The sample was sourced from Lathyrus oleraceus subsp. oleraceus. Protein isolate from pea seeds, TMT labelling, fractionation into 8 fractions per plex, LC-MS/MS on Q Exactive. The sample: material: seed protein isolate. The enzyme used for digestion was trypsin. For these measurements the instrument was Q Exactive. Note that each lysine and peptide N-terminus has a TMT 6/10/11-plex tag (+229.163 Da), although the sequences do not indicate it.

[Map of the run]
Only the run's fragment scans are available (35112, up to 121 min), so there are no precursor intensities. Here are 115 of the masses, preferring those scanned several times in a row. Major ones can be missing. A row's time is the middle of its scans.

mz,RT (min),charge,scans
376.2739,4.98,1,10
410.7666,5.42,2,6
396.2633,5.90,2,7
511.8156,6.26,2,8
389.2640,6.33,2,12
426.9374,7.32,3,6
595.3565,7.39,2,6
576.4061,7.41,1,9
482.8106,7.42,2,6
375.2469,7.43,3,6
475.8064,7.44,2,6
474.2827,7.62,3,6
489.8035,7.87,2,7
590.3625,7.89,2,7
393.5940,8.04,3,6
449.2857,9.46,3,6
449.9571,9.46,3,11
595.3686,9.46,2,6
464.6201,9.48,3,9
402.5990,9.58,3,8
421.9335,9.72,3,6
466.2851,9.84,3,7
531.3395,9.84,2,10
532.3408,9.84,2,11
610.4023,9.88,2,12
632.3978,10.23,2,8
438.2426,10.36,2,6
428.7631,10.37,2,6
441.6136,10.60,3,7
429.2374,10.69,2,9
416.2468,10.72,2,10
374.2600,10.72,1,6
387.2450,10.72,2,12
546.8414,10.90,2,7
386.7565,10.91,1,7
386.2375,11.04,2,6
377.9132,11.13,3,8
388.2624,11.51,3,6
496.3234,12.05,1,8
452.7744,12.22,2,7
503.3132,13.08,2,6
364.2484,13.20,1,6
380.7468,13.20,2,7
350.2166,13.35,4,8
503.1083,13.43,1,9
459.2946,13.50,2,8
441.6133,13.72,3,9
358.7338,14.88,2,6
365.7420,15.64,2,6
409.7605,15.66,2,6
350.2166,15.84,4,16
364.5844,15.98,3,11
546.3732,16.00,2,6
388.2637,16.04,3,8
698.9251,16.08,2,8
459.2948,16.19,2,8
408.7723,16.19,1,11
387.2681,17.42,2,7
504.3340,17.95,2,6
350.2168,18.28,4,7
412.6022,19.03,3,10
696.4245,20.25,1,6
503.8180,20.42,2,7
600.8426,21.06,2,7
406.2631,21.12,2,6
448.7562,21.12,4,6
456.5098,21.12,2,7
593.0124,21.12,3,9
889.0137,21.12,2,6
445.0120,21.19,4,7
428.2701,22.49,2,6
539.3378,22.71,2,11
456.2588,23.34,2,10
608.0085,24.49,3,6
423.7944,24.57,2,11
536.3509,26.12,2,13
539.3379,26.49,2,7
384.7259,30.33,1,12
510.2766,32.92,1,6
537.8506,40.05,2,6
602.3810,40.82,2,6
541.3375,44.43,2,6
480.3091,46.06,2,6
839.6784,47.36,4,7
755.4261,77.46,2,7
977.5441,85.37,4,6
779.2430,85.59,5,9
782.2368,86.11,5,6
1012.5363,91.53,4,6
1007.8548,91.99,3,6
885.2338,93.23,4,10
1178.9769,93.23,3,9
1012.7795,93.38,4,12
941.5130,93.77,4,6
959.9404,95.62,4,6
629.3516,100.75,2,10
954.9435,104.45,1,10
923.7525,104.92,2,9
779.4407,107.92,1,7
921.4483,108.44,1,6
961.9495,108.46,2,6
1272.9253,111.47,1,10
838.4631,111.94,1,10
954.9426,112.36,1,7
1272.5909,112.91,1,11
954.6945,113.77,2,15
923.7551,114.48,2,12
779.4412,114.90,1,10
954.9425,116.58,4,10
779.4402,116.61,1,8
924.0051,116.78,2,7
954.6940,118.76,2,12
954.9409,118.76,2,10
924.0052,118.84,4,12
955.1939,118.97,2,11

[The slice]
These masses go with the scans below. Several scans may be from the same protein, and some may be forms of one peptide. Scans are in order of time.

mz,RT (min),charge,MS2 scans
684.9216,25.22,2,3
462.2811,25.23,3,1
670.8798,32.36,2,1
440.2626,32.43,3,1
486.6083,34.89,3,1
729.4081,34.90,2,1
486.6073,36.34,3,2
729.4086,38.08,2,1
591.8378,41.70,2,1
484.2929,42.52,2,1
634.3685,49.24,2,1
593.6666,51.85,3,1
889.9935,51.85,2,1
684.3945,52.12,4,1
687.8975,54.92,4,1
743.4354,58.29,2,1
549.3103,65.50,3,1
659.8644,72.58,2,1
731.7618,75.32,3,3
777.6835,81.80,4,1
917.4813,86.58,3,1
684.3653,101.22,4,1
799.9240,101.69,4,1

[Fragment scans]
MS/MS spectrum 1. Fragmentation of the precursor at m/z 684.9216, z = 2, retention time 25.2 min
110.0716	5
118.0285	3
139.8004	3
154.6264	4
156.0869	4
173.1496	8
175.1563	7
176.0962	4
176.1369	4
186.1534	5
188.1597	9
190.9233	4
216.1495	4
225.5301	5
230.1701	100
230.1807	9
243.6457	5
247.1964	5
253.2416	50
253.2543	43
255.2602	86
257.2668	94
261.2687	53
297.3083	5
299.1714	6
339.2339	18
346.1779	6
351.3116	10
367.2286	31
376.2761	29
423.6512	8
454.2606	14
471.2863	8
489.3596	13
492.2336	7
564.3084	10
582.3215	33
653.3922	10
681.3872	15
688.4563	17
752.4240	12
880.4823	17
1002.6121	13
Best hit: HSQVAQIK - very strong, 99%
From: Cupin type-1 domain-containing protein (KIW84_063801, A0A9D4W9W0)
Identified fragments: 110.0716 is Imm-H, 230.1701 is whole tag, 299.1714 is QVA internal, 339.2339 is a(1), 367.2286 is b(1), 376.2761 is y(1), 454.2606 is b(2), 489.3596 is y(2), 564.3084 is b(3)-H2O, 582.3215 is b(3), 653.3922 is a(4), 681.3872 is b(4), 688.4563 is y(4), 752.4240 is b(5), 880.4823 is b(6), 1002.6121 is y(7)

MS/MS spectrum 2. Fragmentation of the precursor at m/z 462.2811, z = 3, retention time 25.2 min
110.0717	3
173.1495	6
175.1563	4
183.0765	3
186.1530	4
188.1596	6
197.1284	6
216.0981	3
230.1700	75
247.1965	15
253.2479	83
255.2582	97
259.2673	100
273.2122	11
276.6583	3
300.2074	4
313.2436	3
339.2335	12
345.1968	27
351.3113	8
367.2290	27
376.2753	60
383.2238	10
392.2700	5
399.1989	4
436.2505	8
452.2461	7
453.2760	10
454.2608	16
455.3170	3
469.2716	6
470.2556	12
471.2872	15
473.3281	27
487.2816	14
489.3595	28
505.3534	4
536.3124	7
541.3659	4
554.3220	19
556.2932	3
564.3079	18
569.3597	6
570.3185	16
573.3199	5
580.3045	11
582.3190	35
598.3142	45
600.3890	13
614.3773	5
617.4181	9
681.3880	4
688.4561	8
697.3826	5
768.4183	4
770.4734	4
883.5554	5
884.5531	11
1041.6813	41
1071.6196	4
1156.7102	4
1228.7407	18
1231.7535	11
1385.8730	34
Compared with scan 1, this peptide measures about 15.99 Da heavier. The peaks in common include scan 1's y(1), y(2) and y(4). Shifted by that mass: scan 1's b(1) to 383.2238, b(2) to 470.2556, b(3) to 598.3142, b(4) to 697.3826, b(5) to 768.4183.
Best hit: H[+15.9949]SQVAQIK - moderate, 65%
From: Cupin type-1 domain-containing protein (KIW84_063801, A0A9D4W9W0), if the peptide is right
Identified fragments: 110.0717 is Imm-H, 230.1700 is whole tag, 376.2753 is y(1), 383.2238 is b(1), 452.2461 is b(2)-H2O, 470.2556 is b(2), 489.3595 is y(2), 570.3185 is a(3), 580.3045 is b(3)-H2O, 598.3142 is b(3), 600.3890 is y(3)-NH3, 617.4181 is y(3), 688.4561 is y(4), 697.3826 is b(4), 768.4183 is b(5)

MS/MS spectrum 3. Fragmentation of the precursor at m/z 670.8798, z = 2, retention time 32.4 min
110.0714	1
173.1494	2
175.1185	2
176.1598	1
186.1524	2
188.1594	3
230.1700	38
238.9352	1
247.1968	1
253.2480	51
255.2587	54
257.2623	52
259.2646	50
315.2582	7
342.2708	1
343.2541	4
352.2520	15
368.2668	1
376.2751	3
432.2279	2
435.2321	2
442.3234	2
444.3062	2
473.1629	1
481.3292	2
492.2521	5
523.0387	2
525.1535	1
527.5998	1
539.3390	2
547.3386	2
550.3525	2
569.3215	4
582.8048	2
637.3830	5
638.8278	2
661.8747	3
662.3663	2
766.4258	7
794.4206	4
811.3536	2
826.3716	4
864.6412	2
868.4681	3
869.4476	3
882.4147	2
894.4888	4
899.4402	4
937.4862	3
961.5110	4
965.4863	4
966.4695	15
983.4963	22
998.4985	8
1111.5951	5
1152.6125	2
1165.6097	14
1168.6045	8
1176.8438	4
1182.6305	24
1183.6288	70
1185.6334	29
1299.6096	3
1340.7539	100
Best hit: IVNSEGNK plus a sodium ion in place of a proton (+21.982 Da), site not determined - very weak, 35%
From: Cupin type-1 domain-containing protein (KIW84_063801, A0A9D4W9W0), if the peptide is right
Identified fragments: 230.1700 is whole tag, 315.2582 is a(1), 343.2541 is b(1), 376.2751 is y(1), 442.3234 is b(2), 539.3390 is b(3)-NH3, 547.3386 is y(3), 661.8747 is precursor-H2O^2, 662.3663 is precursor-NH3^2, 766.4258 is a(5), 794.4206 is b(5), 882.4147 is y(6)-NH3, 899.4402 is y(6), 937.4862 is a(7), 965.4863 is b(7), 998.4985 is y(7), 1340.7539 is precursor

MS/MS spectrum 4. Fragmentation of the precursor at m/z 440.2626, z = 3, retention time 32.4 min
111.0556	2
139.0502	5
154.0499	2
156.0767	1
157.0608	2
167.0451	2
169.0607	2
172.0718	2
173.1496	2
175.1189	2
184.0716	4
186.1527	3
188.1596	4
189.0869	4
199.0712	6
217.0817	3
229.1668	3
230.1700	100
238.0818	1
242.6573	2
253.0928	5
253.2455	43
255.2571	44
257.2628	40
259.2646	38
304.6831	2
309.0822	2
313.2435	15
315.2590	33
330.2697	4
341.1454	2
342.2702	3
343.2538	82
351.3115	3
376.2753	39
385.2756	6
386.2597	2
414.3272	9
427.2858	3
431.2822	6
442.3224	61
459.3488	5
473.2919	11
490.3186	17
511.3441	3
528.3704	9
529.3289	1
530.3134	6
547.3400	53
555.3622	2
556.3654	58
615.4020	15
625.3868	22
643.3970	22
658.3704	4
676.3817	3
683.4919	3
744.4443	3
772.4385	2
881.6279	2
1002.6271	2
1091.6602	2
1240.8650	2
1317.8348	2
Best hit: IVNSEGNK - very strong, 99%
From: Cupin type-1 domain-containing protein (KIW84_063801, A0A9D4W9W0)
Identified fragments: 172.0718 is GN internal, 189.0869 is SE-CO internal, 199.0712 is SE-H2O internal, 217.0817 is SE internal, 230.1700 is whole tag, 315.2590 is a(1), 343.2538 is b(1), 376.2753 is y(1), 414.3272 is a(2), 442.3224 is b(2), 473.2919 is y(2)-NH3, 490.3186 is y(2), 528.3704 is a(3), 529.3289 is y(3)-H2O, 530.3134 is y(3)-NH3, 547.3400 is y(3), 556.3654 is b(3), 615.4020 is a(4), 625.3868 is b(4)-H2O, 643.3970 is b(4), 658.3704 is y(4)-H2O, 676.3817 is y(4), 744.4443 is a(5), 772.4385 is b(5)

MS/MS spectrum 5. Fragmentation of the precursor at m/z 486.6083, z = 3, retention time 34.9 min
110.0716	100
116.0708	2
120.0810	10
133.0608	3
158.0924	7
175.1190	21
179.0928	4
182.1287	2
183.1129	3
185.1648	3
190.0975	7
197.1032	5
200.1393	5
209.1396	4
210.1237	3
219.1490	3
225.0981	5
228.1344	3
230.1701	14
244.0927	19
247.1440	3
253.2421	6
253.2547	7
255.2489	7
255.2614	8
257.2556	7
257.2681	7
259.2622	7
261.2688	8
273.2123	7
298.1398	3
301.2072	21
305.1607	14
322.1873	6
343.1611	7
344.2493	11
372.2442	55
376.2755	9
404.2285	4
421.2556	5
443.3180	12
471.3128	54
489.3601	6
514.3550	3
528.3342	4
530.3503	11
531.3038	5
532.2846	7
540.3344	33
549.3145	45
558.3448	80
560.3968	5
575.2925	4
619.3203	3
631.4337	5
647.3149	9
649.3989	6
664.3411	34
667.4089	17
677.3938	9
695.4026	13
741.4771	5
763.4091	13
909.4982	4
Best hit: AAVSHVN[+0.9840]QVFR - very strong, 99%
From: Cupin type-1 domain-containing protein (KIW84_063801, A0A9D4W9W0)
Identified fragments: 110.0716 is Imm-H, 120.0810 is Imm-F, 158.0924 is y(1)-NH3, 175.1190 is y(1), 197.1032 is SH-CO internal, 200.1393 is QV-CO internal, 219.1490 is VF-CO internal, 225.0981 is SH internal, 228.1344 is QV internal, 230.1701 is whole tag, 244.0927 is N[+0.9840]Q internal, 247.1440 is VF internal, 273.2123 is a(1), 301.2072 is b(1), 305.1607 is y(2)-NH3, 322.1873 is y(2), 343.1611 is VN[+0.9840]Q internal, 344.2493 is a(2), 372.2442 is b(2), 404.2285 is y(3)-NH3, 421.2556 is y(3), 443.3180 is a(3), 471.3128 is b(3), 530.3503 is a(4), 531.3038 is y(4)-H2O, 532.2846 is y(4)-NH3, 540.3344 is b(4)-H2O, 549.3145 is y(4), 558.3448 is b(4), 647.3149 is y(5)-NH3, 664.3411 is y(5), 667.4089 is a(5), 677.3938 is b(5)-H2O, 695.4026 is b(5), 763.4091 is y(6), 909.4982 is b(7)

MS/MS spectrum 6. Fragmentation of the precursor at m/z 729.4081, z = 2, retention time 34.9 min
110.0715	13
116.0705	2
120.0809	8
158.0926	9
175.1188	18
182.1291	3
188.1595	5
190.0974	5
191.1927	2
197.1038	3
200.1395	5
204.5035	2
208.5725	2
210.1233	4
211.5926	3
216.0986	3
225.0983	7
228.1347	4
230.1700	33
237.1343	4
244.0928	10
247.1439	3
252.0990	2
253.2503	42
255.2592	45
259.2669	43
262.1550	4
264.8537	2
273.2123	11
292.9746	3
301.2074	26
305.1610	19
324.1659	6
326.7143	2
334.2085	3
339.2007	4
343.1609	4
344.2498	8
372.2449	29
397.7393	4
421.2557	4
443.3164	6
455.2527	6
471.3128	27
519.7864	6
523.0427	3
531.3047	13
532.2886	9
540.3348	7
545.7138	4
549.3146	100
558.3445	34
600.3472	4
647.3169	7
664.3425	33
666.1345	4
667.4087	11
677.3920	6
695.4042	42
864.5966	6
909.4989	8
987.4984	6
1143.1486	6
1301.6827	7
The same neutral mass as scan 5, in a different charge state and at about the same time. Recurring here: scan 5's b(3), b(4), b(5), b(7), y(1), y(3), y(4) and y(5).
Best hit: AAVSHVN[+0.9840]QVFR - very strong, 99%
From: Cupin type-1 domain-containing protein (KIW84_063801, A0A9D4W9W0)
Identified fragments: 110.0715 is Imm-H, 120.0809 is Imm-F, 158.0926 is y(1)-NH3, 175.1188 is y(1), 197.1038 is SH-CO internal, 200.1395 is QV-CO internal, 216.0986 is N[+0.9840]Q-CO internal, 225.0983 is SH internal, 228.1347 is QV internal, 230.1700 is whole tag, 237.1343 is HV internal, 244.0928 is N[+0.9840]Q internal, 247.1439 is VF internal, 273.2123 is a(1), 301.2074 is b(1), 305.1610 is y(2)-NH3, 324.1659 is VSH internal, 339.2007 is b(5)-H2O^2, 343.1609 is VN[+0.9840]Q internal, 344.2498 is a(2), 372.2449 is b(2), 397.7393 is b(6)^2, 421.2557 is y(3), 443.3164 is a(3), 455.2527 is b(7)^2, 471.3128 is b(3), 531.3047 is y(4)-H2O, 532.2886 is y(4)-NH3, 540.3348 is b(4)-H2O, 549.3146 is y(4), 558.3445 is b(4), 647.3169 is y(5)-NH3, 664.3425 is y(5), 667.4087 is a(5), 677.3920 is b(5)-H2O, 695.4042 is b(5), 909.4989 is b(7), 987.4984 is y(8)

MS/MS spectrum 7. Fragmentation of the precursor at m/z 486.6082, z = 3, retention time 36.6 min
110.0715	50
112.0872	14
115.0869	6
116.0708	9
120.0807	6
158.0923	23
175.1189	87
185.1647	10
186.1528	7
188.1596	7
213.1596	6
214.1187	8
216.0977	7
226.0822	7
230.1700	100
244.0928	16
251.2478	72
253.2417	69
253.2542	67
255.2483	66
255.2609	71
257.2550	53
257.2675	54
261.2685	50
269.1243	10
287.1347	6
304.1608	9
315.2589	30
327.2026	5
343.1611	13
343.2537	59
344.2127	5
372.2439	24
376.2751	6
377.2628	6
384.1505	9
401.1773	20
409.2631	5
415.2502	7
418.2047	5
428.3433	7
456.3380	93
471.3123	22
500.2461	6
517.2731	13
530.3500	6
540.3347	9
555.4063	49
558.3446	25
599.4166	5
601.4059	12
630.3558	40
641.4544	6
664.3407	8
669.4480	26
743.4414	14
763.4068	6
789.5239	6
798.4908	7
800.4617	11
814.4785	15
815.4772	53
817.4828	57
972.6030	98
Same precursor as scan 5, but 2 min later. Shared peaks include that scan's b(2), b(3), b(4), y(1), y(5) and y(6).
Best hit: AAVSHVN[+0.9840]QVFR - moderate, 65% / AAVSHVNQ[+0.9840]VFR - very weak, 30%
From: Cupin type-1 domain-containing protein (KIW84_063801, A0A9D4W9W0)
Identified fragments (first sequence): 110.0715 is Imm-H, 112.0872 is Imm-R-NH3, 120.0807 is Imm-F, 158.0923 is y(1)-NH3, 175.1189 is y(1), 230.1700 is whole tag, 372.2439 is b(2), 471.3123 is b(3), 530.3500 is a(4), 540.3347 is b(4)-H2O, 558.3446 is b(4), 664.3407 is y(5), 763.4068 is y(6)

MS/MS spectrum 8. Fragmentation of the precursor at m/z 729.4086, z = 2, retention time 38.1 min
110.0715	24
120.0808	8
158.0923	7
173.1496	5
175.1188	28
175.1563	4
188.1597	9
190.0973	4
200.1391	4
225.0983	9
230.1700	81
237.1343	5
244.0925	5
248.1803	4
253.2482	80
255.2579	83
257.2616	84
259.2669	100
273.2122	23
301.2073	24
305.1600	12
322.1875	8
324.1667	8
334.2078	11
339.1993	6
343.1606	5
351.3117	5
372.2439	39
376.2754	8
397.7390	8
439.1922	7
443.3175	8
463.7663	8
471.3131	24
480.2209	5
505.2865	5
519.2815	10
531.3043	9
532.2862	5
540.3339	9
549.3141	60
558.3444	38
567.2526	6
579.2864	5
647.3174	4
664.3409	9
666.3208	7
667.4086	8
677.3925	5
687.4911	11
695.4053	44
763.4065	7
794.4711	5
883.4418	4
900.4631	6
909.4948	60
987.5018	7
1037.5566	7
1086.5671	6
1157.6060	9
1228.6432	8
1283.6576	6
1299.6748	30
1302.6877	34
The same neutral mass as scan 5, in a different charge state, but 3 min later. Recurring here: that scan's b(4), b(5), b(7), y(1), y(2), y(4), y(5) and y(6).
Best hit: AAVSHVN[+0.9840]QVFR - very strong, 99%
From: Cupin type-1 domain-containing protein (KIW84_063801, A0A9D4W9W0)
Identified fragments: 110.0715 is Imm-H, 120.0808 is Imm-F, 158.0923 is y(1)-NH3, 175.1188 is y(1), 225.0983 is SH internal, 230.1700 is whole tag, 237.1343 is HV internal, 244.0925 is N[+0.9840]Q internal, 273.2122 is a(1), 301.2073 is b(1), 305.1600 is y(2)-NH3, 322.1875 is y(2), 324.1667 is VSH internal, 339.1993 is b(5)-H2O^2, 343.1606 is VN[+0.9840]Q internal, 372.2439 is b(2), 397.7390 is b(6)^2, 439.1922 is SHVN[+0.9840] internal, 443.3175 is a(3), 471.3131 is b(3), 480.2209 is HVN[+0.9840]Q internal, 519.2815 is b(8)^2, 531.3043 is y(4)-H2O, 532.2862 is y(4)-NH3, 540.3339 is b(4)-H2O, 549.3141 is y(4), 558.3444 is b(4), 647.3174 is y(5)-NH3, 664.3409 is y(5), 667.4086 is a(5), 677.3925 is b(5)-H2O, 695.4053 is b(5), 763.4065 is y(6), 794.4711 is b(6), 883.4418 is y(7)-NH3, 900.4631 is y(7), 909.4948 is b(7), 987.5018 is y(8), 1037.5566 is b(8), 1086.5671 is y(9), 1157.6060 is y(10)

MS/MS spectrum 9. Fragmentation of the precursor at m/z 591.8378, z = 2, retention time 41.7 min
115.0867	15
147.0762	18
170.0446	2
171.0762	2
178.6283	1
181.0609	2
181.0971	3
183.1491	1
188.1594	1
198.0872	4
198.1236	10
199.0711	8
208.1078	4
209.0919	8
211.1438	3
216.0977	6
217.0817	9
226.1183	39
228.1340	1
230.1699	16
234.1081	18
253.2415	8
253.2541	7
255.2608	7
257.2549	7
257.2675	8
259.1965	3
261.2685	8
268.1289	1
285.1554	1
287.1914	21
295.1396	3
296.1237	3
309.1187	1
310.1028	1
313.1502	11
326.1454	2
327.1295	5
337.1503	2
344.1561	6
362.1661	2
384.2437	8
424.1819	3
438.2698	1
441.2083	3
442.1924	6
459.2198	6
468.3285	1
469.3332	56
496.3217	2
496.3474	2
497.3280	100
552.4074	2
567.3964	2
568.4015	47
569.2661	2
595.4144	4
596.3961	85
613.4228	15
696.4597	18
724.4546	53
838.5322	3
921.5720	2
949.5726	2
Best hit: GPLVQPQSQ - very strong, 99%
From: Cupin type-1 domain-containing protein (KIW84_063801, A0A9D4W9W0)
Identified fragments: 147.0762 is y(1), 183.1491 is PL-CO internal, 198.1236 is QP-CO internal, 211.1438 is PL internal, 216.0977 is y(2)-H2O, 217.0817 is y(2)-NH3, 226.1183 is QP internal, 228.1340 is VQ internal, 230.1699 is whole tag, 234.1081 is y(2), 259.1965 is a(1), 287.1914 is b(1), 295.1396 is PQS-H2O internal, 313.1502 is PQS internal, 344.1561 is y(3)-H2O, 362.1661 is y(3), 384.2437 is b(2), 438.2698 is PLVQ internal, 441.2083 is y(4)-H2O, 442.1924 is y(4)-NH3, 459.2198 is y(4), 469.3332 is a(3), 497.3280 is b(3), 568.4015 is a(4), 569.2661 is y(5)-H2O, 596.3961 is b(4), 696.4597 is a(5), 724.4546 is b(5), 921.5720 is a(7), 949.5726 is b(7)

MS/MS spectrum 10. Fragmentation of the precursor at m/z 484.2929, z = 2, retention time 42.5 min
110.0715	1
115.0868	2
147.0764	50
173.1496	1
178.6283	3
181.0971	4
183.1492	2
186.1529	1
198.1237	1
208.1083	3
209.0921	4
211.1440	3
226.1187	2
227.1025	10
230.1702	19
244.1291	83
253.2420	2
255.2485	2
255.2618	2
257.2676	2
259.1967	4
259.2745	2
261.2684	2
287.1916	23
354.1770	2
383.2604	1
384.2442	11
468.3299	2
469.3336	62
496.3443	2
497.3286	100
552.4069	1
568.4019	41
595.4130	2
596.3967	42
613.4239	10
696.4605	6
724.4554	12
Relative to scan 9, this peptide measures about 215.09 Da lighter. Recurring here: that scan's b(1), b(2), b(3), b(4), b(5) and y(1). Shifted by that mass: that scan's y(4) to 244.1291 (y(2) here).
Best hit: GPLVQPQ - very strong, 99%
From: Cupin type-1 domain-containing protein (KIW84_063801, A0A9D4W9W0)
Identified fragments: 147.0764 is y(1), 183.1492 is PL-CO internal, 211.1440 is PL internal, 226.1187 is y(2)-H2O, 227.1025 is y(2)-NH3, 230.1702 is whole tag, 244.1291 is y(2), 259.1967 is a(1), 287.1916 is b(1), 354.1770 is y(3)-H2O, 384.2442 is b(2), 469.3336 is a(3), 497.3286 is b(3), 568.4019 is a(4), 596.3967 is b(4), 696.4605 is a(5), 724.4554 is b(5)

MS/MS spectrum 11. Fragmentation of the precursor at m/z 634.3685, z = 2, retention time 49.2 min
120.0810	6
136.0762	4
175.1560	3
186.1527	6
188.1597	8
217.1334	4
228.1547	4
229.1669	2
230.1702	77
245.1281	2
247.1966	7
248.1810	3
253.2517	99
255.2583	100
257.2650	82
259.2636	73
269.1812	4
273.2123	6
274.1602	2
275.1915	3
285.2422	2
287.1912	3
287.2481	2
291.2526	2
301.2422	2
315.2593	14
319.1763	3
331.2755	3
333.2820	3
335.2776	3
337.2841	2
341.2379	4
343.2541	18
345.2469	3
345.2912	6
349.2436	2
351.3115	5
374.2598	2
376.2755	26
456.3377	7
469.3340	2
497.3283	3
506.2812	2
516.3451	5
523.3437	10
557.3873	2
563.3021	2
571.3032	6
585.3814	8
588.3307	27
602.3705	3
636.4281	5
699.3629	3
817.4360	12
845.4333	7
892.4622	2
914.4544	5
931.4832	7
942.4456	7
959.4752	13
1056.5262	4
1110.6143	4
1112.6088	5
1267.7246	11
Best hit: FEGLTDK - moderate, 80%
From: a variant or close relative of Histidine kinase/HSP90-like ATPase domain-containing protein (KIW84_054678, A0A9D5AIS4), if the peptide is right
Identified fragments: 120.0810 is Imm-F, 230.1702 is whole tag, 349.2436 is a(1), 376.2755 is y(1), 506.2812 is b(2), 563.3021 is b(3), 892.4622 is b(6), 1267.7246 is precursor

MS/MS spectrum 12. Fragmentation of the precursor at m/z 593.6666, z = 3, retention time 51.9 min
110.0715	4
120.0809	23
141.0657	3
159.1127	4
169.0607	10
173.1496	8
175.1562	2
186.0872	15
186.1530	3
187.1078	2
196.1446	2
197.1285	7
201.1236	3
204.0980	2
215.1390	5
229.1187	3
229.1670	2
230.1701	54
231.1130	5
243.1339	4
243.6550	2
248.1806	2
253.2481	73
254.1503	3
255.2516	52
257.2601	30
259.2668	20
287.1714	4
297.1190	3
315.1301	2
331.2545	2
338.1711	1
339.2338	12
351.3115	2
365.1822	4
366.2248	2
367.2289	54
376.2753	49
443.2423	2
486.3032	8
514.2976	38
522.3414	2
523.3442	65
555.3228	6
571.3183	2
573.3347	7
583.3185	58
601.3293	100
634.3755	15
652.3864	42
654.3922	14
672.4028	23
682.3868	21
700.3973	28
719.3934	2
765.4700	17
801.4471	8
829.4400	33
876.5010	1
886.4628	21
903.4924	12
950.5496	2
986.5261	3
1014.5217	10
Best hit: HFSVEGQLEFK - very strong, 99%
From: Histidine kinase/HSP90-like ATPase domain-containing protein (KIW84_054678, A0A9D5AIS4)
Identified fragments: 110.0715 is Imm-H, 120.0809 is Imm-F, 159.1127 is SV-CO internal, 186.0872 is GQ internal, 187.1078 is SV internal, 201.1236 is VE-CO internal, 215.1390 is LE-CO internal, 229.1187 is VE internal, 230.1701 is whole tag, 243.1339 is LE internal, 297.1190 is EGQ-H2O internal, 315.1301 is EGQ internal, 339.2338 is a(1), 367.2289 is b(1), 376.2753 is y(1), 486.3032 is a(2), 514.2976 is b(2), 523.3442 is y(2), 573.3347 is a(3), 583.3185 is b(3)-H2O, 601.3293 is b(3), 634.3755 is y(3)-H2O, 652.3864 is y(3), 672.4028 is a(4), 682.3868 is b(4)-H2O, 700.3973 is b(4), 765.4700 is y(4), 801.4471 is a(5), 829.4400 is b(5), 876.5010 is y(5)-NH3, 886.4628 is b(6), 950.5496 is y(6), 986.5261 is a(7), 1014.5217 is b(7)

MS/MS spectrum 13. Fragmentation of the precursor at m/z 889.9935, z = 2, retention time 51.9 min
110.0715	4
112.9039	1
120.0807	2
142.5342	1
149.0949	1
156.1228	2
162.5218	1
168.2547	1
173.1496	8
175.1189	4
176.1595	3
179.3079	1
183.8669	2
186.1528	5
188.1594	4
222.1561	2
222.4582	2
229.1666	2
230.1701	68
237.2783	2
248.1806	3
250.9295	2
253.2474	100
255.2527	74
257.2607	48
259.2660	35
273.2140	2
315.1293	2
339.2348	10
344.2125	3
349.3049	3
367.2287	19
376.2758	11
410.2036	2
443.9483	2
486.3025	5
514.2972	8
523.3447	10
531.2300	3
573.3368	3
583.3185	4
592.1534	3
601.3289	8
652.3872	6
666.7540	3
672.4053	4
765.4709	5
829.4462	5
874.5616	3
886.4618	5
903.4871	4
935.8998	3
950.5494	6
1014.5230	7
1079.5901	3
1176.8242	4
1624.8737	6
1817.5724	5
The same neutral mass as scan 12, at another charge and at about the same time. Recurring here: that scan's b(5), b(6), b(7), y(1), y(2), y(3), y(4) and y(6).
Best hit: HFSVEGQLEFK - very strong, 99%
From: Histidine kinase/HSP90-like ATPase domain-containing protein (KIW84_054678, A0A9D5AIS4)
Identified fragments: 110.0715 is Imm-H, 120.0807 is Imm-F, 230.1701 is whole tag, 315.1293 is EGQ internal, 339.2348 is a(1), 367.2287 is b(1), 376.2758 is y(1), 486.3025 is a(2), 514.2972 is b(2), 523.3447 is y(2), 573.3368 is a(3), 583.3185 is b(3)-H2O, 601.3289 is b(3), 652.3872 is y(3), 765.4709 is y(4), 829.4462 is b(5), 886.4618 is b(6), 950.5494 is y(6), 1014.5230 is b(7), 1079.5901 is y(7)

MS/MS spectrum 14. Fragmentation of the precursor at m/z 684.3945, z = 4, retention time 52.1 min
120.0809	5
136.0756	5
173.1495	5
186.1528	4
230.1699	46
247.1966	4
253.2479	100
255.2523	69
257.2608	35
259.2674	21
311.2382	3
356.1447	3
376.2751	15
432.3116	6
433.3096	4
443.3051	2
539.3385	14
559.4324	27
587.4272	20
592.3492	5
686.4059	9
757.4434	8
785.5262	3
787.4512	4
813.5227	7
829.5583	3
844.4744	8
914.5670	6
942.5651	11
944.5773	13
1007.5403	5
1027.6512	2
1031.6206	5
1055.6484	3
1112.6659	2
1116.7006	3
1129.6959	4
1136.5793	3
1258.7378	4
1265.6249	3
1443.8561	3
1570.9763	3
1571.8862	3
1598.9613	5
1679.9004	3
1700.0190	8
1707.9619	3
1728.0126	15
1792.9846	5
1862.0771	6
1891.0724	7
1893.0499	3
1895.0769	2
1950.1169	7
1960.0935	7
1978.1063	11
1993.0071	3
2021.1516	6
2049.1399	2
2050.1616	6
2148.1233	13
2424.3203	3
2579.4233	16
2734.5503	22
Best hit: KPEEIGKEEYSAFYK - very strong, 99%
From: Histidine kinase/HSP90-like ATPase domain-containing protein (KIW84_054678, A0A9D5AIS4)
Identified fragments: 120.0809 is Imm-F, 136.0756 is Imm-Y, 230.1699 is whole tag, 356.1447 is PEE internal, 376.2751 is y(1), 539.3385 is y(2), 559.4324 is a(1), 587.4272 is b(1), 686.4059 is y(3), 757.4434 is y(4), 785.5262 is a(3), 813.5227 is b(3), 844.4744 is y(5), 914.5670 is a(4), 942.5651 is b(4), 1007.5403 is y(6), 1027.6512 is a(5), 1055.6484 is b(5), 1112.6659 is b(6), 1136.5793 is y(7), 1265.6249 is y(8), 1570.9763 is a(8), 1598.9613 is b(8), 1679.9004 is y(10), 1700.0190 is a(9), 1728.0126 is b(9), 1792.9846 is y(11), 1891.0724 is b(10), 1950.1169 is a(11), 1960.0935 is b(11)-H2O, 1978.1063 is b(11), 2021.1516 is a(12), 2049.1399 is b(12), 2148.1233 is y(14), 2734.5503 is precursor

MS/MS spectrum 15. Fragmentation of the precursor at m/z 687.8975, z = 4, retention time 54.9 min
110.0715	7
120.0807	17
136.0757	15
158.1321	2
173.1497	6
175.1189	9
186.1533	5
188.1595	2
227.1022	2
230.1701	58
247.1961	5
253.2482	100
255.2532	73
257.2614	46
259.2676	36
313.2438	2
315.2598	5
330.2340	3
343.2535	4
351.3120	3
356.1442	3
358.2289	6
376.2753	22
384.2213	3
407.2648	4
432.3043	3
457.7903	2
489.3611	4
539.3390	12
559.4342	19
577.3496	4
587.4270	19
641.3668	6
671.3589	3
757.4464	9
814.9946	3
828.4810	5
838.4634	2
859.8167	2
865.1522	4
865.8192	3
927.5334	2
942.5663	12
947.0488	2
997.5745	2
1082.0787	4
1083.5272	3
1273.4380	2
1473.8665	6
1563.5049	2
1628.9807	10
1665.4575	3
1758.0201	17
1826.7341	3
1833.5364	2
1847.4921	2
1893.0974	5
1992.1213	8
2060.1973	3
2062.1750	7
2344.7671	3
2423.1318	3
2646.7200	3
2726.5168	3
Best hit: KPEEITKDEYAAFYK - very strong, 99%
From: a variant or close relative of Histidine kinase/HSP90-like ATPase domain-containing protein (KIW84_054678, A0A9D5AIS4)
Identified fragments: 120.0807 is Imm-F, 136.0757 is Imm-Y, 230.1701 is whole tag, 356.1442 is PEE internal, 376.2753 is y(1), 407.2648 is b(3)^2, 539.3390 is y(2), 559.4342 is a(1), 587.4270 is b(1), 757.4464 is y(4), 814.9946 is b(8)^2, 828.4810 is y(5), 838.4634 is y(10)-H2O^2, 927.5334 is PEEITK internal, 942.5663 is b(4), 1628.9807 is b(8), 1758.0201 is b(9), 1992.1213 is b(11)

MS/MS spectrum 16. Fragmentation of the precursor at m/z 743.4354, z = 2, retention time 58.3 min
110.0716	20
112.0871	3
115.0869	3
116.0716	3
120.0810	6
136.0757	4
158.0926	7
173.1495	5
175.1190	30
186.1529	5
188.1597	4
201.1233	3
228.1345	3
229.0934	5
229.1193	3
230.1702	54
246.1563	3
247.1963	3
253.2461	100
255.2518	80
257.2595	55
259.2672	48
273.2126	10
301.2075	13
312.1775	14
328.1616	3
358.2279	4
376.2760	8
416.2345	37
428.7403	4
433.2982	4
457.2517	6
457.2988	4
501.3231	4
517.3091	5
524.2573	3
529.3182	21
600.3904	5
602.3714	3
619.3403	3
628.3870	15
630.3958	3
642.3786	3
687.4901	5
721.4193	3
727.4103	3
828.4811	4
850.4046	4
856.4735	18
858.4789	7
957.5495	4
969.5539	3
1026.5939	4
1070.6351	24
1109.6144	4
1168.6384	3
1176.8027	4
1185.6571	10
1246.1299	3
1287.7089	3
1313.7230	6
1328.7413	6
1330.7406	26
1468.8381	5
Best hit: ADLVNNLGTIAR - very strong, 99%
From: Histidine kinase/HSP90-like ATPase domain-containing protein (KIW84_054678, A0A9D5AIS4)
Identified fragments: 112.0871 is Imm-R-NH3, 158.0926 is y(1)-NH3, 175.1190 is y(1), 230.1702 is whole tag, 246.1563 is y(2), 273.2126 is a(1), 301.2075 is b(1), 328.1616 is VNN internal, 416.2345 is b(2), 501.3231 is a(3), 517.3091 is y(5), 529.3182 is b(3), 600.3904 is a(4), 628.3870 is b(4), 630.3958 is y(6), 727.4103 is y(7)-NH3, 828.4811 is a(6), 856.4735 is b(6), 858.4789 is y(8), 957.5495 is y(9), 969.5539 is b(7), 1070.6351 is y(10), 1109.6144 is b(9)-H2O, 1168.6384 is y(11)-NH3, 1185.6571 is y(11)

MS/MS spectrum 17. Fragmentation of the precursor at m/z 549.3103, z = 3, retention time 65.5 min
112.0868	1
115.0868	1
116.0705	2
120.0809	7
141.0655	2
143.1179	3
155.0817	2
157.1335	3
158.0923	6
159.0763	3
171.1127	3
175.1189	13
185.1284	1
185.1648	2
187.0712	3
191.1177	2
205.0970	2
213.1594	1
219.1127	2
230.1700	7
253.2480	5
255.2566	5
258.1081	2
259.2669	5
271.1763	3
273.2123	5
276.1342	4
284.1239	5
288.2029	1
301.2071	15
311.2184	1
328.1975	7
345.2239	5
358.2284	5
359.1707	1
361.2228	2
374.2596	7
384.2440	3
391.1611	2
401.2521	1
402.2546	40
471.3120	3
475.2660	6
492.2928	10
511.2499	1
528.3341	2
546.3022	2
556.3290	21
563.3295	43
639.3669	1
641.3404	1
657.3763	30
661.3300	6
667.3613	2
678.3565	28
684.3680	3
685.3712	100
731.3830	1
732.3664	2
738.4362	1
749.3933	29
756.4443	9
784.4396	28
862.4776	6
Best hit: ATPGEVLAN[+0.9840]AFGLR - very strong, 99%
From: Cupin type-1 domain-containing protein (KIW84_063801, A0A9D4W9W0)
Identified fragments: 112.0868 is Imm-R-NH3, 120.0809 is Imm-F, 143.1179 is GL-CO internal, 155.0817 is PG internal, 157.1335 is LA-CO internal, 158.0923 is y(1)-NH3, 159.0763 is GE-CO internal, 171.1127 is GL internal, 175.1189 is y(1), 185.1284 is LA internal, 185.1648 is VL-CO internal, 187.0712 is GE internal, 191.1177 is AF-CO internal, 205.0970 is FG internal, 213.1594 is VL internal, 219.1127 is AF internal, 230.1700 is whole tag, 258.1081 is AN[+0.9840]A internal, 271.1763 is y(2)-NH3, 273.2123 is a(1), 276.1342 is AFG internal, 284.1239 is PGE internal, 288.2029 is y(2), 301.2071 is b(1), 328.1975 is y(3)-NH3, 345.2239 is y(3), 374.2596 is a(2), 384.2440 is b(2)-H2O, 391.1611 is N[+0.9840]AFG internal, 402.2546 is b(2), 471.3120 is a(3), 475.2660 is y(4)-NH3, 492.2928 is y(4), 528.3341 is a(4), 546.3022 is y(5)-NH3, 556.3290 is b(4), 563.3295 is y(5), 657.3763 is a(5), 661.3300 is y(6)-NH3, 667.3613 is b(5)-H2O, 678.3565 is y(6), 685.3712 is b(5), 732.3664 is y(7)-NH3, 749.3933 is y(7), 756.4443 is a(6), 784.4396 is b(6), 862.4776 is y(8)

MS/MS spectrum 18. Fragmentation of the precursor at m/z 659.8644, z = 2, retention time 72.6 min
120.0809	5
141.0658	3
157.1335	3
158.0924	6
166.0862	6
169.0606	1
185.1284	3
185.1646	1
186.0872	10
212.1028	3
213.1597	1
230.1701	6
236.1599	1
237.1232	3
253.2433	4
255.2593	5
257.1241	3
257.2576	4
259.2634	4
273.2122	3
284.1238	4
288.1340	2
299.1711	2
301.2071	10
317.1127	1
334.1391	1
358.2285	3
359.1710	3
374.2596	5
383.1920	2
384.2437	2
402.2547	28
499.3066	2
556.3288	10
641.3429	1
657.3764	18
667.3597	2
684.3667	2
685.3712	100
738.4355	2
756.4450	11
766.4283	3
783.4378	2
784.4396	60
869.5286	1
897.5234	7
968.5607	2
Against scan 17, the neutral mass is about 327.19 Da lighter. Recurring here: that scan's b(1), b(2), b(4), b(5) and b(6).
Best hit: ATPGEVLANAF - very strong, 99%
From: Cupin type-1 domain-containing protein (KIW84_063801, A0A9D4W9W0)
Identified fragments: 120.0809 is Imm-F, 157.1335 is LA-CO internal, 158.0924 is AN-CO internal, 166.0862 is y(1), 185.1284 is LA internal, 185.1646 is VL-CO internal, 186.0872 is AN internal, 213.1597 is VL internal, 230.1701 is whole tag, 237.1232 is y(2), 257.1241 is ANA internal, 273.2122 is a(1), 284.1238 is PGE internal, 299.1711 is LAN internal, 301.2071 is b(1), 334.1391 is y(3)-NH3, 374.2596 is a(2), 383.1920 is PGEV internal, 384.2437 is b(2)-H2O, 402.2547 is b(2), 499.3066 is b(3), 556.3288 is b(4), 657.3764 is a(5), 667.3597 is b(5)-H2O, 685.3712 is b(5), 756.4450 is a(6), 766.4283 is b(6)-H2O, 784.4396 is b(6), 869.5286 is a(7), 897.5234 is b(7), 968.5607 is b(8)

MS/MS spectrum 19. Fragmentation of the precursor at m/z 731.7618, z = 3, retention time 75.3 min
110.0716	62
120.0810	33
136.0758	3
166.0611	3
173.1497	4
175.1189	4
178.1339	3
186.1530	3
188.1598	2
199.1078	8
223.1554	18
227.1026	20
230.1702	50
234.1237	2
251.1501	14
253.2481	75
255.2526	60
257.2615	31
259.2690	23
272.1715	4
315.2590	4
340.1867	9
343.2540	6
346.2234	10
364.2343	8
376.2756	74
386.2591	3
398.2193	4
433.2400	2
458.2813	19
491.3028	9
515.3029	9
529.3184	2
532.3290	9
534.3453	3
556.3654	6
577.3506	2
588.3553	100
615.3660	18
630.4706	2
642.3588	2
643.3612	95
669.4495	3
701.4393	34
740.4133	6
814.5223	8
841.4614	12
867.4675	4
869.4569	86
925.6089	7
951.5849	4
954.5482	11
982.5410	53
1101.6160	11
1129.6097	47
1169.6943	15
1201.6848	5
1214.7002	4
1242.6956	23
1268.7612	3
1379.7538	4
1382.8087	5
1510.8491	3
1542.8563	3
Best hit: LDGQPELFIHIIPDK - very strong, 99%
From: Histidine kinase/HSP90-like ATPase domain-containing protein (KIW84_054678, A0A9D5AIS4)
Identified fragments: 110.0716 is Imm-H, 120.0810 is Imm-F, 199.1078 is PE-CO internal, 223.1554 is IH-CO internal, 227.1026 is PE internal, 230.1702 is whole tag, 251.1501 is IH internal, 315.2590 is a(1), 340.1867 is PEL internal, 343.2540 is b(1), 364.2343 is IHI internal, 376.2756 is y(1), 398.2193 is FIH internal, 458.2813 is b(2), 491.3028 is y(2), 515.3029 is b(3), 588.3553 is y(3), 615.3660 is a(4), 643.3612 is b(4), 701.4393 is y(4), 740.4133 is b(5), 814.5223 is y(5), 841.4614 is a(6), 869.4569 is b(6), 951.5849 is y(6), 954.5482 is a(7), 982.5410 is b(7), 1101.6160 is a(8), 1129.6097 is b(8), 1214.7002 is a(9), 1242.6956 is b(9), 1379.7538 is b(10)

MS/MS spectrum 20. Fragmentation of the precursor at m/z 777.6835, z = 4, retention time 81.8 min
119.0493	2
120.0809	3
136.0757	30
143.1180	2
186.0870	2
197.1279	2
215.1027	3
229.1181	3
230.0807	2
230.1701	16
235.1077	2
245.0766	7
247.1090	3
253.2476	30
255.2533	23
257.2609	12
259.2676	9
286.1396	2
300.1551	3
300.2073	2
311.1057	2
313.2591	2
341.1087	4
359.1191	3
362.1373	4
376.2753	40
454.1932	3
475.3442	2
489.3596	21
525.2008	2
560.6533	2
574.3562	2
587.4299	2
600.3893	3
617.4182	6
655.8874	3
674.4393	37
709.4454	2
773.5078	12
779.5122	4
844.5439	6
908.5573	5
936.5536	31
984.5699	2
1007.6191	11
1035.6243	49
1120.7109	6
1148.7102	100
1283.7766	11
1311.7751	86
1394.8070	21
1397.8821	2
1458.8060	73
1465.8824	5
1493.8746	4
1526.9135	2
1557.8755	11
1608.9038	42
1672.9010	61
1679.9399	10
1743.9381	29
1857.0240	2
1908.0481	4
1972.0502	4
Best hit: KGYEVIYM[+15.9949]VDAIDEYAVGQLK - weak, 50% / KGYEVLYM[+15.9949]VDAIDEYAVGQLK - weak, 50%
From: Histidine kinase/HSP90-like ATPase domain-containing protein (KIW84_054678, A0A9D5AIS4)
Identified fragments (first sequence): 136.0757 is Imm-Y, 186.0870 is GQ internal, 215.1027 is VD internal, 229.1181 is EV internal, 230.1701 is whole tag, 235.1077 is YA internal, 245.0766 is DE internal, 247.1090 is M[+15.9949]V internal, 286.1396 is VDA internal, 300.1551 is DAI internal, 311.1057 is YM[+15.9949] internal, 362.1373 is M[+15.9949]VD internal, 376.2753 is y(1), 489.3596 is y(2), 525.2008 is YM[+15.9949]VD internal, 587.4299 is b(1), 600.3893 is y(3)-NH3, 617.4182 is y(3), 674.4393 is y(4), 773.5078 is y(5), 779.5122 is a(3), 844.5439 is y(6), 908.5573 is a(4), 936.5536 is b(4), 1035.6243 is b(5), 1120.7109 is a(6), 1148.7102 is b(6), 1283.7766 is a(7), 1311.7751 is b(7), 1394.8070 is b(8)-CH4SO, 1458.8060 is b(8), 1493.8746 is b(9)-CH4SO, 1557.8755 is b(9), 1608.9038 is b(10)-CH4SO, 1672.9010 is b(10), 1679.9399 is b(11)-CH4SO, 1743.9381 is b(11), 1857.0240 is b(12), 1908.0481 is b(13)-CH4SO, 1972.0502 is b(13)

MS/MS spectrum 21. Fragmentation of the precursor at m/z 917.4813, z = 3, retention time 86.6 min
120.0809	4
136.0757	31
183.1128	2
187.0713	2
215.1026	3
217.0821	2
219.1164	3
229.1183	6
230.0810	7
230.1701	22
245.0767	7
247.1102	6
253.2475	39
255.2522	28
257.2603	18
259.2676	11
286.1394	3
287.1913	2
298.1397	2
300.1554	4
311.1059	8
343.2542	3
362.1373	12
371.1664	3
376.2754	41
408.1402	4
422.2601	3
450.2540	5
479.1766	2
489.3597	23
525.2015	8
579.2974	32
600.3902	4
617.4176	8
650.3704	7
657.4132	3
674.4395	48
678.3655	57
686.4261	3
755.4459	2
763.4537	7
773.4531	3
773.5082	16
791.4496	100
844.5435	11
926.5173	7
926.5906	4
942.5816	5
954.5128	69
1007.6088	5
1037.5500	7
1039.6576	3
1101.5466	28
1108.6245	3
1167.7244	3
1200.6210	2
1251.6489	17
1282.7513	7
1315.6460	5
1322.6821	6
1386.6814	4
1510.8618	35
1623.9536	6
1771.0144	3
Best hit: GYEVIYM[+15.9949]VDAIDEYAVGQLK - weak, 50% / GYEVLYM[+15.9949]VDAIDEYAVGQLK - weak, 50%
From: Histidine kinase/HSP90-like ATPase domain-containing protein (KIW84_054678, A0A9D5AIS4)
Identified fragments (first sequence): 136.0757 is Imm-Y, 187.0713 is DA internal, 215.1026 is VD internal, 217.0821 is DE-CO internal, 219.1164 is M[+15.9949]V-CO internal, 229.1183 is EV internal, 230.1701 is whole tag, 245.0767 is DE internal, 247.1102 is M[+15.9949]V internal, 286.1394 is VDA internal, 287.1913 is b(1), 300.1554 is DAI internal, 311.1059 is YM[+15.9949] internal, 362.1373 is M[+15.9949]VD internal, 376.2754 is y(1), 408.1402 is DEY internal, 422.2601 is a(2), 450.2540 is b(2), 479.1766 is DEYA internal, 489.3597 is y(2), 525.2015 is YM[+15.9949]VD internal, 579.2974 is b(3), 600.3902 is y(3)-NH3, 617.4176 is y(3), 650.3704 is a(4), 657.4132 is y(4)-NH3, 674.4395 is y(4), 678.3655 is b(4), 763.4537 is a(5), 773.5082 is y(5), 791.4496 is b(5), 844.5435 is y(6), 926.5173 is a(6), 954.5128 is b(6), 1007.6088 is y(7), 1037.5500 is b(7)-CH4SO, 1101.5466 is b(7), 1200.6210 is b(8), 1251.6489 is b(9)-CH4SO, 1315.6460 is b(9), 1322.6821 is b(10)-CH4SO, 1386.6814 is b(10)

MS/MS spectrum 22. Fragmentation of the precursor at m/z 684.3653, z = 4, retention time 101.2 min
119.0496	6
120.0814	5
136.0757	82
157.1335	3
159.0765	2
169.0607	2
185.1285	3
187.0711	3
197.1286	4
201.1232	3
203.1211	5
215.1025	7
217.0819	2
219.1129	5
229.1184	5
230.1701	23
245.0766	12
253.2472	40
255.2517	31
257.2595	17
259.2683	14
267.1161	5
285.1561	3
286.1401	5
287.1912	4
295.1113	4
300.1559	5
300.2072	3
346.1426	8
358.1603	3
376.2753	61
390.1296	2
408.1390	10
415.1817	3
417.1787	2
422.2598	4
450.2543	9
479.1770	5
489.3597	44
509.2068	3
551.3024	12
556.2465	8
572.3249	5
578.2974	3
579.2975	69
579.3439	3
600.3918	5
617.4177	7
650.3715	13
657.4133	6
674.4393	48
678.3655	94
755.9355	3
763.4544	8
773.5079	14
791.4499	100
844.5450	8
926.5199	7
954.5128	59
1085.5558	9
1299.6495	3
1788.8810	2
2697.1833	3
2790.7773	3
Best hit: GYEVIYMVDAIDEYAVGQLK - weak, 50% / GYEVLYMVDAIDEYAVGQLK - weak, 50%
From: Histidine kinase/HSP90-like ATPase domain-containing protein (KIW84_054678, A0A9D5AIS4)
Identified fragments (first sequence): 136.0757 is Imm-Y, 157.1335 is AI-CO internal, 159.0765 is DA-CO internal, 185.1285 is AI internal, 187.0711 is DA internal, 201.1232 is EV-CO internal, 215.1025 is VD internal, 217.0819 is DE-CO internal, 229.1184 is EV internal, 230.1701 is whole tag, 245.0766 is DE internal, 267.1161 is YM-CO internal, 285.1561 is VGQ internal, 286.1401 is VDA internal, 287.1912 is b(1), 295.1113 is YM internal, 300.1559 is DAI internal, 346.1426 is MVD internal, 358.1603 is IDE internal, 376.2753 is y(1), 390.1296 is DEY-H2O internal, 408.1390 is DEY internal, 415.1817 is DAID internal, 417.1787 is MVDA internal, 422.2598 is a(2), 450.2543 is b(2), 479.1770 is DEYA internal, 489.3597 is y(2), 509.2068 is YMVD internal, 551.3024 is a(3), 579.2975 is b(3), 600.3918 is y(3)-NH3, 617.4177 is y(3), 650.3715 is a(4), 657.4133 is y(4)-NH3, 674.4393 is y(4), 678.3655 is b(4), 763.4544 is a(5), 773.5079 is y(5), 791.4499 is b(5), 844.5450 is y(6), 926.5199 is a(6), 954.5128 is b(6), 1085.5558 is b(7), 1299.6495 is b(9)

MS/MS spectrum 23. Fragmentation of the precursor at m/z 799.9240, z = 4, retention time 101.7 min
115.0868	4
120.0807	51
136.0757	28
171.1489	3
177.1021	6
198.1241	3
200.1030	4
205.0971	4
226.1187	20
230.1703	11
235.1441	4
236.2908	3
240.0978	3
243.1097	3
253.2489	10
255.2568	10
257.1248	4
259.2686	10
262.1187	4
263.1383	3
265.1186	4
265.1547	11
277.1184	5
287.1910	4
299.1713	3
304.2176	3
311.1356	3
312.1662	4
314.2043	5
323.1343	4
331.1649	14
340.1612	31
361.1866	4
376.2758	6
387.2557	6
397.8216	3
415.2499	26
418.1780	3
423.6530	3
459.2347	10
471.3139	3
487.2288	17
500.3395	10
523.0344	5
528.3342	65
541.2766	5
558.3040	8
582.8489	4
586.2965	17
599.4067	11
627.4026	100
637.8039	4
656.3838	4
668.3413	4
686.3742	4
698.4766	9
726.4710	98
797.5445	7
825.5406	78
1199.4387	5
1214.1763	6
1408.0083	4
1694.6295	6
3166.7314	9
Best hit: GQLVVVPQNFVVAQQAGNEEGFEYVVF - strong, 90%
From: Cupin type-1 domain-containing protein (KIW84_063801, A0A9D4W9W0)
Identified fragments: 120.0807 is Imm-F, 136.0757 is Imm-Y, 177.1021 is GF-CO internal, 198.1241 is PQ-CO internal, 200.1030 is AQ internal, 205.0971 is GF internal, 226.1187 is PQ internal, 230.1703 is whole tag, 235.1441 is YV-CO internal, 243.1097 is QN internal, 257.1248 is QQ internal, 262.1187 is NF internal, 263.1383 is YV internal, 265.1547 is y(2), 277.1184 is FE internal, 287.1910 is b(1), 299.1713 is VAQ internal, 340.1612 is PQN internal, 361.1866 is NFV internal, 387.2557 is a(2), 415.2499 is b(2), 487.2288 is PQNF internal, 500.3395 is a(3), 528.3342 is b(3), 586.2965 is PQNFV internal, 599.4067 is a(4), 627.4026 is b(4), 698.4766 is a(5), 726.4710 is b(5), 797.5445 is a(6), 825.5406 is b(6)

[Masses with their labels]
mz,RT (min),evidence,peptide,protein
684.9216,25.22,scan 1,HSQVAQIK,Cupin type-1 domain-containing protein (A0A9D4W9W0)
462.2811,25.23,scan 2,H[+15.9949]SQVAQIK (uncertain),"Cupin type-1 domain-containing protein (A0A9D4W9W0), if the peptide is right"
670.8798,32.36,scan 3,"IVNSEGNK plus a sodium ion in place of a proton (+21.982 Da), site not determined (only a guess)","Cupin type-1 domain-containing protein (A0A9D4W9W0), if the peptide is right"
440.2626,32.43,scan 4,IVNSEGNK,Cupin type-1 domain-containing protein (A0A9D4W9W0)
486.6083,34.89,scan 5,AAVSHVN[+0.9840]QVFR,Cupin type-1 domain-containing protein (A0A9D4W9W0)
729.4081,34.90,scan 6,AAVSHVN[+0.9840]QVFR,Cupin type-1 domain-containing protein (A0A9D4W9W0)
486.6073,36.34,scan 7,AAVSHVN[+0.9840]QVFR (site uncertain),Cupin type-1 domain-containing protein (A0A9D4W9W0)
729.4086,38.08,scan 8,AAVSHVN[+0.9840]QVFR,Cupin type-1 domain-containing protein (A0A9D4W9W0)
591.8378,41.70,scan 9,GPLVQPQSQ,Cupin type-1 domain-containing protein (A0A9D4W9W0)
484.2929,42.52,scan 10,GPLVQPQ,Cupin type-1 domain-containing protein (A0A9D4W9W0)
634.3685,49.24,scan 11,FEGLTDK (uncertain),"a variant or close relative of Histidine kinase/HSP90-like ATPase domain-containing protein (A0A9D5AIS4), if the peptide is right"
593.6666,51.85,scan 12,HFSVEGQLEFK,Histidine kinase/HSP90-like ATPase domain-containing protein (A0A9D5AIS4)
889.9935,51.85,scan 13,HFSVEGQLEFK,Histidine kinase/HSP90-like ATPase domain-containing protein (A0A9D5AIS4)
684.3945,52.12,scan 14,KPEEIGKEEYSAFYK,Histidine kinase/HSP90-like ATPase domain-containing protein (A0A9D5AIS4)
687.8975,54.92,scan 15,KPEEITKDEYAAFYK,a variant or close relative of Histidine kinase/HSP90-like ATPase domain-containing protein (A0A9D5AIS4)
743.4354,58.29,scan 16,ADLVNNLGTIAR,Histidine kinase/HSP90-like ATPase domain-containing protein (A0A9D5AIS4)
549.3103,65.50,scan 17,ATPGEVLAN[+0.9840]AFGLR,Cupin type-1 domain-containing protein (A0A9D4W9W0)
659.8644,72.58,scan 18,ATPGEVLANAF,Cupin type-1 domain-containing protein (A0A9D4W9W0)
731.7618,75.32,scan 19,LDGQPELFIHIIPDK,Histidine kinase/HSP90-like ATPase domain-containing protein (A0A9D5AIS4)
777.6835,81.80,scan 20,KGYEVIYM[+15.9949]VDAIDEYAVGQLK (I or L uncertain),Histidine kinase/HSP90-like ATPase domain-containing protein (A0A9D5AIS4)
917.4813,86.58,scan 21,GYEVIYM[+15.9949]VDAIDEYAVGQLK (I or L uncertain),Histidine kinase/HSP90-like ATPase domain-containing protein (A0A9D5AIS4)
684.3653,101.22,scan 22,GYEVIYMVDAIDEYAVGQLK (I or L uncertain),Histidine kinase/HSP90-like ATPase domain-containing protein (A0A9D5AIS4)
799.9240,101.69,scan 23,GQLVVVPQNFVVAQQAGNEEGFEYVVF,Cupin type-1 domain-containing protein (A0A9D4W9W0)

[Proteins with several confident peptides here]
- Scans 1, 4, 5, 6, 7, 8, 9, 10, 17, 18 and 23: 8 peptides of Cupin type-1 domain-containing protein (KIW84_063801, A0A9D4W9W0). These scans cover residues 472-479, 488-514, 520-552 and 558-566 of its 566 residues. Scans 2 and 3 may belong here too.
- Scans 12, 13, 14, 15, 16, 19, 20, 21 and 22: 7 peptides of Histidine kinase/HSP90-like ATPase domain-containing protein (KIW84_054678, A0A9D5AIS4) or of its close relatives. Scan 11 may belong here too.